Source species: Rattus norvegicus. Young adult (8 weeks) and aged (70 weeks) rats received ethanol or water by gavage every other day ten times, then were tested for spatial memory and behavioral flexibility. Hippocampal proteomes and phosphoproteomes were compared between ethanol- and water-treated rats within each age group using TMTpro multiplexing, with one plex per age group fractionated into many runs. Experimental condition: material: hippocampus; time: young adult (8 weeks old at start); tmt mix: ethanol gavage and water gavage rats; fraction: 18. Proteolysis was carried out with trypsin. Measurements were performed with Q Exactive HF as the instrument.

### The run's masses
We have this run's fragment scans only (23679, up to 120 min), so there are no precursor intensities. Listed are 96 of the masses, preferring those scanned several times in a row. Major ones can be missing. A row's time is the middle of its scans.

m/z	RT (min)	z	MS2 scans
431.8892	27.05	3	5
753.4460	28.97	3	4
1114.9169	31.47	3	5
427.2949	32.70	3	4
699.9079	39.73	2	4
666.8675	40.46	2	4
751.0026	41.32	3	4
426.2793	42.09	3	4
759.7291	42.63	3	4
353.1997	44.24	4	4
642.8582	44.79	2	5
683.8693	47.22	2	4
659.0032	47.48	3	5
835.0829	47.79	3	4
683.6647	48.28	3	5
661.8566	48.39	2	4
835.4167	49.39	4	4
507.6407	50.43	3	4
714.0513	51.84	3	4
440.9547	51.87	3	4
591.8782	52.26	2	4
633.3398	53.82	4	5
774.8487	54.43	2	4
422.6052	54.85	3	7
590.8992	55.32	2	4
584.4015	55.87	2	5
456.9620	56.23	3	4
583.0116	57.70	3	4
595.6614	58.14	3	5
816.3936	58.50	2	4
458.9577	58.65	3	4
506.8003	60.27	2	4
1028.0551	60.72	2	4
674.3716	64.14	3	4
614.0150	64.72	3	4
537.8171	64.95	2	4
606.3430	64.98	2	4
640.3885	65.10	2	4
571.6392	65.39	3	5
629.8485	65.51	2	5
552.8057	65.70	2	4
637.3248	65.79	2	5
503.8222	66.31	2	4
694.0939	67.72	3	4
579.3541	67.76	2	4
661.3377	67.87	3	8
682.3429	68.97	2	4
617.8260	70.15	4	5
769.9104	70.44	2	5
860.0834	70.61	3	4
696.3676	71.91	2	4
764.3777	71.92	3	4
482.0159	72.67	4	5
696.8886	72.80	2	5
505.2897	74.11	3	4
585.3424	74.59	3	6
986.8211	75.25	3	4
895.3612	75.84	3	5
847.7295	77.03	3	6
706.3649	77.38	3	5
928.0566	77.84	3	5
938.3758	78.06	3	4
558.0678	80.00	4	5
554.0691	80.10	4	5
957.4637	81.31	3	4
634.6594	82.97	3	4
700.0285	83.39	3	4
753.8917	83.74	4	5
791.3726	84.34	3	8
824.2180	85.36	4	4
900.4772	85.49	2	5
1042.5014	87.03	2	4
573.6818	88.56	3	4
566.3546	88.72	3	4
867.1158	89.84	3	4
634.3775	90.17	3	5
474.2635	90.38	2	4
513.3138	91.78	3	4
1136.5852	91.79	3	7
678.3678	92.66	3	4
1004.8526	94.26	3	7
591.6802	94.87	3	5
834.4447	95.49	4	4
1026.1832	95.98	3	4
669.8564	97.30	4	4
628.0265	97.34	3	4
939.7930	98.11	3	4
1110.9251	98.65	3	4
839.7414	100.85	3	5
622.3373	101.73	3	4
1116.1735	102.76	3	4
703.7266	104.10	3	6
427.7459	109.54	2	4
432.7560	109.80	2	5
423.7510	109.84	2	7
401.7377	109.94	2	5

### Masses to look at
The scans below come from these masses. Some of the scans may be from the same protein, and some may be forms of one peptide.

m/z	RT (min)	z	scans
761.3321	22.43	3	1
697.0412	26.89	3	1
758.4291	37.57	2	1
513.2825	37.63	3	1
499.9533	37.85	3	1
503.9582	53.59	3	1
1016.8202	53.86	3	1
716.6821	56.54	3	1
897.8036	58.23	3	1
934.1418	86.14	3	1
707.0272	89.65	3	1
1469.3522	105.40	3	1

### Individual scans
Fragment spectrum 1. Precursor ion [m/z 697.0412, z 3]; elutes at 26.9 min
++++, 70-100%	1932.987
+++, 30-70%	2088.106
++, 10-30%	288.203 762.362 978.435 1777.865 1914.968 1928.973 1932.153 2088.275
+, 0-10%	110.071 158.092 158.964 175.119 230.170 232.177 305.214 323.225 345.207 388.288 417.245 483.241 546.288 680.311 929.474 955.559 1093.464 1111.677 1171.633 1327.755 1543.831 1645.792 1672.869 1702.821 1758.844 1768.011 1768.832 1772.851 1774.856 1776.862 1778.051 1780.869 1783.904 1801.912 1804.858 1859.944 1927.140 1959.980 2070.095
Assignment: (tmtpro)-KMK(tmtpro)DTDSEEEIR
Confidence: 50%
Other contenders: K(tmtpro)MK(tmtpro)DTDSEEEIR, 45%
Source protein: Calmodulin-1 (Calm1, P0DP29) (or a close relative)
Peak annotations for the first candidate:
| m/z | ion |
|---|---|
| 762.362 | y6+ |
| 978.435 | y8+ |
| 288.203 | y2+ |
| 175.119 | y1+ |
| 1801.912 | b10+ |
| 1672.869 | b9+ |
| 1327.755 | b6+ |
| 1543.831 | b8+ |
| 1111.677 | b4+ |
| 546.288 | y4+ |
| 305.214 | tag ion |
| 1783.904 | b10-H2O+ |
| 1093.464 | y9+ |
| 417.245 | y3+ |
| 158.092 | y1-NH3+ |

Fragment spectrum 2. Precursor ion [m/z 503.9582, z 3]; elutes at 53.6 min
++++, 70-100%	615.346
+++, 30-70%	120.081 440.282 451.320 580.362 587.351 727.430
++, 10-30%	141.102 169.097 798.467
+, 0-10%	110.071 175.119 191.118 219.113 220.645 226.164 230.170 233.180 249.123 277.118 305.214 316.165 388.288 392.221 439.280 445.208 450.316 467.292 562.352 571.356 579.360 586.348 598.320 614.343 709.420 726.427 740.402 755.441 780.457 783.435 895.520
Assignment: (tmtpro)-YFPAFEK(tmtpro)
Confidence: 99%
Source protein: Glutathione S-transferase A6 (Gsta6, Q6AXY0) (or a close relative)
Peak annotations:
| m/z | ion |
|---|---|
| 615.346 | b2+ |
| 440.282 | a1+ |
| 120.081 | Imm-F |
| 727.430 | y3+ |
| 451.320 | y1+ |
| 587.351 | a2+ |
| 580.362 | y2+ |
| 169.097 | int PA |
| 141.102 | int PA-CO |
| 798.467 | y4+ |
| 562.352 | y2-H2O+ |
| 783.435 | b4+ |
| 895.520 | y5+ |
| 249.123 | int FE-CO |
| 755.441 | a4+ |
| 316.165 | int FPA |
| 305.214 | tag ion |
| 277.118 | int FE |
| 191.118 | int AF-CO |
| 445.208 | int PAFE |
| 780.457 | y4-H2O+ |
| 709.420 | y3-H2O+ |
| 219.113 | int AF |
| 226.164 | y1++ |

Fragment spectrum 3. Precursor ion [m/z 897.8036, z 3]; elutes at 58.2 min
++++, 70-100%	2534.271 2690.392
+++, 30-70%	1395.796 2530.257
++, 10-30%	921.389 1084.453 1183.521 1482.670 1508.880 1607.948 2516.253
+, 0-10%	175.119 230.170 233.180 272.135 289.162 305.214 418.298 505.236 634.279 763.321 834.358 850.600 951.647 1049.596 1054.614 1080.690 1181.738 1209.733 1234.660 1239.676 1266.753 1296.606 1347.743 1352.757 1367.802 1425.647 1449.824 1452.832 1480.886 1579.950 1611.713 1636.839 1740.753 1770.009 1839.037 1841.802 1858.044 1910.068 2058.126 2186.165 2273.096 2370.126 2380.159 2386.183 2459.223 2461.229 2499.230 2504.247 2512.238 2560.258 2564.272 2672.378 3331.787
Assignment: (tmtpro)-LK(tmtpro)TEEGEIVYSAEESENR
Confidence: 99%
Source protein: Heterogeneous nuclear ribonucleoprotein L-like (Hnrnpll, A0ABK0M262)
Peak annotations:
| m/z | ion |
|---|---|
| 1395.796 | b7+ |
| 1508.880 | b8+ |
| 1084.453 | y9+ |
| 1607.948 | b9+ |
| 1183.521 | y10+ |
| 921.389 | y8+ |
| 1482.670 | y13+ |
| 1296.606 | y11+ |
| 1209.733 | b5+ |
| 1367.802 | a7+ |
| 289.162 | y2+ |
| 834.358 | y7+ |
| 505.236 | y4+ |
| 634.279 | y5+ |
| 1611.713 | y14+ |
| 1080.690 | b4+ |
| 1841.802 | y16+ |
| 1480.886 | a8+ |
| 418.298 | b1+ |
| 175.119 | y1+ |
| 763.321 | y6+ |
| 1266.753 | b6+ |
| 1740.753 | y15+ |
| 850.600 | b2+ |
| 1858.044 | b11+ |
| 305.214 | tag ion |
| 2058.126 | b13+ |
| 1425.647 | y12+ |
| 272.135 | y2-NH3+ |
| 1181.738 | a5+ |
| 951.647 | b3+ |
| 1579.950 | a9+ |

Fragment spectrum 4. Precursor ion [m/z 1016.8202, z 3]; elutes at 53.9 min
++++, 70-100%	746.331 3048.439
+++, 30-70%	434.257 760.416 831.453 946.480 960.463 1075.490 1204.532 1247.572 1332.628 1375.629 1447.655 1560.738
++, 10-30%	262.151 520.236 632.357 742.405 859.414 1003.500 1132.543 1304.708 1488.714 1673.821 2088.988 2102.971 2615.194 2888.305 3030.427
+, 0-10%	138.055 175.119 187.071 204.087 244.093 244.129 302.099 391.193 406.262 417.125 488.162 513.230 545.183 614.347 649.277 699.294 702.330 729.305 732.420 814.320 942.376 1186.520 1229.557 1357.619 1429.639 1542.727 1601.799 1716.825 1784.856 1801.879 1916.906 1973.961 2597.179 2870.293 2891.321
Assignment: EPTQADGEDQILDK(tmtpro)EDTLPEEESR
Confidence: 90%
Source protein: Erythrocyte membrane protein band 4.1-like 2 (Epb41l2, A0A0G2K162)
Peak annotations:
| m/z | ion |
|---|---|
| 746.331 | y6+ |
| 3048.439 | precursor+ |
| 1204.532 | y10+ |
| 960.463 | y8+ |
| 1075.490 | y9+ |
| 859.414 | y7+ |
| 262.151 | y2+ |
| 520.236 | y4+ |
| 2088.988 | b16+ |
| 1186.520 | y10-H2O+ |
| 244.093 | int ADG |
| 302.099 | int DGE |
| 391.193 | y3+ |
| 729.305 | y6-NH3+ |
| 1973.961 | b15+ |
| 175.119 | y1+ |
| 513.230 | int PTQAD |
| 417.125 | int DGED |
| 649.277 | y5+ |
| 699.294 | b7+ |

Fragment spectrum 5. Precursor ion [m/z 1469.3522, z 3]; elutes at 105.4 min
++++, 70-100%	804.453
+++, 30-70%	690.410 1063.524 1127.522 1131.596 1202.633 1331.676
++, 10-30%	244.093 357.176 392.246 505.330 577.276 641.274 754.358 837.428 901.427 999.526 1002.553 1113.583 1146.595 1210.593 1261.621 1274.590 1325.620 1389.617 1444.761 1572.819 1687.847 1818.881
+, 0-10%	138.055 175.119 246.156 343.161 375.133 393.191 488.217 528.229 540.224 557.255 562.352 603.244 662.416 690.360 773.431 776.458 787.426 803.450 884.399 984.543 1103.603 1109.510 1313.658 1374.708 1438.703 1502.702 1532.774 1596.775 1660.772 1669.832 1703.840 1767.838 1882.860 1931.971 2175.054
Assignment: (tmtpro)-SLGQNPTEAELQDMINEVDADGNGTIDFPEFLTM(ox)M(ox)AR
Confidence: 99%
Source protein: Calmodulin-1 (Calm1, P0DP29)
Peak annotations:
| m/z | ion |
|---|---|
| 804.453 | b5+ |
| 1331.676 | b10+ |
| 1131.596 | b8+ |
| 1063.524 | y9-CH4SO+ |
| 1127.522 | y9+ |
| 1202.633 | b9+ |
| 690.410 | b4+ |
| 1325.620 | y11-CH4SO+ |
| 1444.761 | b11+ |
| 1113.583 | b8-H2O+ |
| 1210.593 | y10-CH4SO+ |
| 1687.847 | b13+ |
| 1389.617 | y11+ |
| 1002.553 | b7+ |
| 1274.590 | y10+ |
| 641.274 | y5+ |
| 1572.819 | b12+ |
| 357.176 | int LQD |
| 244.093 | int QD |
| 1818.881 | b14+ |
| 505.330 | b2+ |
| 901.427 | y7+ |
| 392.246 | b1+ |
| 577.276 | y5-CH4SO+ |
| 837.428 | y7-CH4SO+ |
| 754.358 | y6+ |
| 1438.703 | y12-CH4SO+ |
| 2175.054 | b17+ |
| 984.543 | b7-H2O+ |
| 884.399 | y7-NH3+ |
| 1596.775 | y14-CH4SO+ |
| 690.360 | y6-CH4SO+ |
| 776.458 | a5+ |
| 562.352 | b3+ |
| 1502.702 | y12+ |
| 175.119 | y1+ |
| 528.229 | int PTEAE |
| 1669.832 | b13-H2O+ |
| 1931.971 | b15+ |
| 1767.838 | y16-CH4SO+ |
| 540.224 | y4+ |
| 393.191 | y3+ |
| 1660.772 | y14+ |
| 1103.603 | a8+ |
| 662.416 | a4+ |
| 488.217 | int LQDM |
| 787.426 | b5-NH3+ |
| 1313.658 | b10-H2O+ |
| 1882.860 | y17-CH4SO+ |
| 246.156 | y2+ |
| 343.161 | int NEV |
| 1109.510 | y9-H2O+ |
| 375.133 | int QDM |

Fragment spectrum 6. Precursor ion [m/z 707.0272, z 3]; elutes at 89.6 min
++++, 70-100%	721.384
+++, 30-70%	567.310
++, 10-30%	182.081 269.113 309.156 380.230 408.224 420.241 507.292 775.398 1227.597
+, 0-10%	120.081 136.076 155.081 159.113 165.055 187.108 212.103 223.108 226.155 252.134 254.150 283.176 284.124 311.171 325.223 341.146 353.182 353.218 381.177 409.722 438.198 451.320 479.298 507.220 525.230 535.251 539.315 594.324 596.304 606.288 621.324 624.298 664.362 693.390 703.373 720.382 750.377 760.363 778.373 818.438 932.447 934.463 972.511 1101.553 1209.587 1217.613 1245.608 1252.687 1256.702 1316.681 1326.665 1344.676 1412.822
Assignment: (tmtpro)-DFPGPPGEGSVPGPGVVSY
Confidence: 99%
Source protein: Erythrocyte membrane protein band 4.1-like 2 (Epb41l2, A0A0G2K162)
Peak annotations:
| m/z | ion |
|---|---|
| 721.384 | b4+ |
| 567.310 | b2+ |
| 408.224 | int PGPGV |
| 309.156 | int GPPG |
| 775.398 | y8+ |
| 269.113 | y2+ |
| 420.241 | b1+ |
| 182.081 | y1+ |
| 507.292 | int PGPGVV |
| 1227.597 | b10-H2O+ |
| 155.081 | int PG |
| 1245.608 | b10+ |
| 1344.676 | b11+ |
| 254.150 | int VPG |
| 136.076 | Imm-Y |
| 381.177 | int PPGE |
| 1101.553 | b8+ |
| 818.438 | b5+ |
| 664.362 | b3+ |
| 187.108 | int SV |
| 252.134 | int PGP |
| 1326.665 | b11-H2O+ |
| 539.315 | a2+ |
| 693.390 | a4+ |
| 972.511 | b7+ |
| 1316.681 | a11+ |
| 621.324 | y6+ |
| 703.373 | b4-H2O+ |
| 438.198 | int PPGEG |
| 159.113 | int SV-CO |
| 353.218 | int PGVV |
| 535.251 | int PGPPGE |
| 120.081 | Imm-F |
| 284.124 | int PGE |
| 212.103 | int GPG |
| 341.146 | int PGEG |
| 525.230 | int PPGEGS |
| 311.171 | int GPGV |
| 1217.613 | a10+ |

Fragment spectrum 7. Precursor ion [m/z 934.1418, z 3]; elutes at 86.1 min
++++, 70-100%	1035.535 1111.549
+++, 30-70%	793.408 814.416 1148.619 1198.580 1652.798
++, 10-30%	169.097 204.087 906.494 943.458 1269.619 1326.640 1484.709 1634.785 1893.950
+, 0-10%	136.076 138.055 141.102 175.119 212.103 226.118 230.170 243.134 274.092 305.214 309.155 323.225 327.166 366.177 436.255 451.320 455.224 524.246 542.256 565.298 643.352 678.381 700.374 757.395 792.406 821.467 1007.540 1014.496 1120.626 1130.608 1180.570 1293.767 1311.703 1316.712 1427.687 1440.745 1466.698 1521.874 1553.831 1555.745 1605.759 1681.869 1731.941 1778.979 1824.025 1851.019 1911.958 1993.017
Assignment: (tmtpro)-MELDLELPAGTGASPAEGGGPGSGGLR
Confidence: 99%
Source protein: P2R1A-PPP2R2A-interacting phosphatase regulator 1 (Pabir1, Q6AYT4)
Peak annotations:
| m/z | ion |
|---|---|
| 1035.535 | b6+ |
| 1111.549 | y13+ |
| 1148.619 | b7+ |
| 793.408 | b4+ |
| 1198.580 | y14+ |
| 1652.798 | y20+ |
| 814.416 | y10+ |
| 906.494 | b5+ |
| 1326.640 | y16+ |
| 943.458 | y11+ |
| 1634.785 | y20-H2O+ |
| 1484.709 | y18+ |
| 1269.619 | y15+ |
| 169.097 | int PA |
| 1007.540 | a6+ |
| 565.298 | b2+ |
| 226.118 | int PAG |
| 1014.496 | y12+ |
| 678.381 | b3+ |
| 643.352 | y7+ |
| 141.102 | int PA-CO |
| 757.395 | y9+ |
| 1427.687 | y17+ |
| 700.374 | y8+ |
| 436.255 | b1+ |
| 1120.626 | a7+ |
| 175.119 | y1+ |
| 1555.745 | y19+ |
| 1466.698 | y18-H2O+ |
| 1316.712 | b9+ |
| 327.166 | int PAGT |
| 1130.608 | b7-H2O+ |
| 305.214 | tag ion |
| 455.224 | int PAGTGA |
| 243.134 | int EL |
| 212.103 | int GGP |
| 1180.570 | y14-H2O+ |

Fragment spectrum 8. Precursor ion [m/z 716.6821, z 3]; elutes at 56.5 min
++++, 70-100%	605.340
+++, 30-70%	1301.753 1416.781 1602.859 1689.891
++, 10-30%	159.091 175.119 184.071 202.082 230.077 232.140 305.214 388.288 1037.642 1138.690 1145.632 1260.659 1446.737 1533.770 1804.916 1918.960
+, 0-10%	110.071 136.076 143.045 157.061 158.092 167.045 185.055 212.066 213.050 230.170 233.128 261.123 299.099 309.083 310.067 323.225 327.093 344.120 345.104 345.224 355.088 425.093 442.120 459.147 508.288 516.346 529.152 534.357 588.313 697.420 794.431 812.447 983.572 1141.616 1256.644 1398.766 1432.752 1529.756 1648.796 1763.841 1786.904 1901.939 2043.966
Assignment: NDNDSWDYTK(tmtpro)PYLGR
Confidence: 99%
Source protein: Heterogeneous nuclear ribonucleoprotein L-like (Hnrnpll, A0ABK0M262)
Peak annotations:
| m/z | ion |
|---|---|
| 605.340 | y5+ |
| 1301.753 | y8+ |
| 1416.781 | y9+ |
| 1689.891 | y11+ |
| 1602.859 | y10+ |
| 1138.690 | y7+ |
| 230.077 | b2+ |
| 1037.642 | y6+ |
| 159.091 | Imm-W |
| 1804.916 | y12+ |
| 305.214 | tag ion |
| 232.140 | y2+ |
| 202.082 | a2+ |
| 1918.960 | y13+ |
| 175.119 | y1+ |
| 345.224 | y3+ |
| 508.288 | y4+ |
| 213.050 | b2-NH3+ |
| 812.447 | int DYTK(tmtpro) |
| 516.346 | int TK(tmtpro)-H2O |
| 261.123 | int PY |
| 442.120 | b4-NH3+ |
| 588.313 | y5-NH3+ |
| 327.093 | b3-NH3+ |
| 212.066 | b2-H2O+ |
| 233.128 | int PY-CO |
| 534.357 | int TK(tmtpro) |
| 459.147 | b4+ |
| 1901.939 | y13-NH3+ |
| 136.076 | Imm-Y |
| 344.120 | b3+ |
| 158.092 | y1-NH3+ |
| 697.420 | int YTK(tmtpro) |
| 529.152 | b5-NH3+ |
| 1786.904 | y12-H2O+ |
| 1398.766 | y9-H2O+ |
| 345.104 | int DND |

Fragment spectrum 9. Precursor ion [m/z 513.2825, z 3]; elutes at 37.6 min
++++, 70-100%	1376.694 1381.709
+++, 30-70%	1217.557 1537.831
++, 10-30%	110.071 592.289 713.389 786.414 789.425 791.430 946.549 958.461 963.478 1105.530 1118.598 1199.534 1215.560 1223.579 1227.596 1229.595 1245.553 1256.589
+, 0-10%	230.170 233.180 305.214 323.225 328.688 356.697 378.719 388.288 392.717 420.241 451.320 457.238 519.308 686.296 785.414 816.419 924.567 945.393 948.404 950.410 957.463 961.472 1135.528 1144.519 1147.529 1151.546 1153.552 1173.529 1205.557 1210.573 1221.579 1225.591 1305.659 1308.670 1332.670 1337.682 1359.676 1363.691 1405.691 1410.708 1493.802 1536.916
Assignment: unknown

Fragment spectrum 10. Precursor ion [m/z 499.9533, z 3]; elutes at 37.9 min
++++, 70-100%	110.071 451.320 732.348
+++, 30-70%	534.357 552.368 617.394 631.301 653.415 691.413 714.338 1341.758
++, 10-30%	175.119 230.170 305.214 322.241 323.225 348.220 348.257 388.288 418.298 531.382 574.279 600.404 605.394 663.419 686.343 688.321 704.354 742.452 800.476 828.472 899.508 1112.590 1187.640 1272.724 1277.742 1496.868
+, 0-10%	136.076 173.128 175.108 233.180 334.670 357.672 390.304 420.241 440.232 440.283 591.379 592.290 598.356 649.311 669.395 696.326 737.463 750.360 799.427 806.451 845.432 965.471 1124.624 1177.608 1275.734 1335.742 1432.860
Assignment: unidentified

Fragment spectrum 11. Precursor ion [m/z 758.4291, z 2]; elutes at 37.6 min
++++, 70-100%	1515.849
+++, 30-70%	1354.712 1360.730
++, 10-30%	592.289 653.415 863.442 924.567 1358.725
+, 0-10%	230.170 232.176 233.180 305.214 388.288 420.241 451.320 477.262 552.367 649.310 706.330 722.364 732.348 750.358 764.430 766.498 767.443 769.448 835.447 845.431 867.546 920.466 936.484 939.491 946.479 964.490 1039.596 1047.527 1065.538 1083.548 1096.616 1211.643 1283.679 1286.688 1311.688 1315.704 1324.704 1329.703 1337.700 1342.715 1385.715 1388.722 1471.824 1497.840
Assignment: (tmtpro)-DGDGTITTK(tmtpro)
Confidence: 99%
Source protein: Calmodulin-1 (Calm1, P0DP29)
Peak annotations:
| m/z | ion |
|---|---|
| 1515.849 | precursor+ |
| 653.415 | y3+ |
| 592.289 | b3+ |
| 924.567 | y6+ |
| 863.442 | b6+ |
| 750.358 | b5+ |
| 1096.616 | y8+ |
| 420.241 | b1+ |
| 451.320 | y1+ |
| 552.367 | y2+ |
| 964.490 | b7+ |
| 766.498 | y4+ |
| 1065.538 | b8+ |
| 305.214 | tag ion |
| 946.479 | b7-H2O+ |
| 845.431 | b6-H2O+ |
| 835.447 | a6+ |
| 1047.527 | b8-H2O+ |
| 649.310 | b4+ |
| 722.364 | a5+ |
| 732.348 | b5-H2O+ |
| 867.546 | y5+ |
| 1039.596 | y7+ |
| 477.262 | b2+ |

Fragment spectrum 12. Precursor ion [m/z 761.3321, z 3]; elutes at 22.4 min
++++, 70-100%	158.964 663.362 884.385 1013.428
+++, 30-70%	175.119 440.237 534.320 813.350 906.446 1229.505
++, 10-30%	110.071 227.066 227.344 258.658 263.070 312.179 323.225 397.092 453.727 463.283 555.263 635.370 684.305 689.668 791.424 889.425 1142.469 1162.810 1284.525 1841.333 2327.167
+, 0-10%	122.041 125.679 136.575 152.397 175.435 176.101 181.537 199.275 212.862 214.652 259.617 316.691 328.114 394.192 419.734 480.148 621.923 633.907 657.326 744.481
Assignment: (tmtpro)-GTAEQDM(ox)SEEAEEDQHR
Confidence: 99%
Source protein: Erythrocyte membrane protein band 4.1-like 2 (Epb41l2, A0A0G2K162)
Peak annotations:
| m/z | ion |
|---|---|
| 663.362 | b4+ |
| 1013.428 | y8+ |
| 884.385 | y7+ |
| 906.446 | b6+ |
| 534.320 | b3+ |
| 440.237 | y3+ |
| 813.350 | y6+ |
| 175.119 | y1+ |
| 1229.505 | y10+ |
| 463.283 | b2+ |
| 791.424 | b5+ |
| 555.263 | y4+ |
| 1142.469 | y9+ |
| 684.305 | y5+ |
| 889.425 | b6-NH3+ |
| 110.071 | Imm-H |
| 263.070 | int DM(ox) |
| 635.370 | a4+ |
| 312.179 | y2+ |

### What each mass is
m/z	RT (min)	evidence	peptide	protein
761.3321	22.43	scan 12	(tmtpro)-GTAEQDM(ox)SEEAEEDQHR	Epb41l2
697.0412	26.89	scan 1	(tmtpro)-KMK(tmtpro)DTDSEEEIR (site uncertain)	Calm1 (or a close relative)
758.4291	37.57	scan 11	(tmtpro)-DGDGTITTK(tmtpro)	Calm1
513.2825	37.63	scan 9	unlabelled	-
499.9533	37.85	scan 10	unlabelled	-
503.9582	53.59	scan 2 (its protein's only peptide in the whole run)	(tmtpro)-YFPAFEK(tmtpro)	Gsta6 (or a close relative) (rests on one peptide)
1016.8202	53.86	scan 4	EPTQADGEDQILDK(tmtpro)EDTLPEEESR	Epb41l2
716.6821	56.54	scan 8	NDNDSWDYTK(tmtpro)PYLGR	Hnrnpll
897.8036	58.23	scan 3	(tmtpro)-LK(tmtpro)TEEGEIVYSAEESENR	Hnrnpll
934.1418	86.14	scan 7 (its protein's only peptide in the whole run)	(tmtpro)-MELDLELPAGTGASPAEGGGPGSGGLR	Pabir1 (rests on one peptide)
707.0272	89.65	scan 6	(tmtpro)-DFPGPPGEGSVPGPGVVSY	Epb41l2
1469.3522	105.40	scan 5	(tmtpro)-SLGQNPTEAELQDMINEVDADGNGTIDFPEFLTM(ox)M(ox)AR	Calm1

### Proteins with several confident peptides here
- Scans 1, 5 and 11: 3 peptides of Calmodulin-1 (Calm1, P0DP29). These scans cover residues 23-31 and 39-87 of its 149 residues. 1 of the peptides could also come from a close relative.
- Scans 3 and 8: 2 peptides of Heterogeneous nuclear ribonucleoprotein L-like (Hnrnpll, A0ABK0M262). These scans cover residues 26-43 and 301-315 of its 591 residues.
- Scans 4, 6 and 12: 3 peptides of Erythrocyte membrane protein band 4.1-like 2 (Epb41l2, A0A0G2K162). These scans cover residues 101-124, 561-579 and 875-891 of its 1048 residues.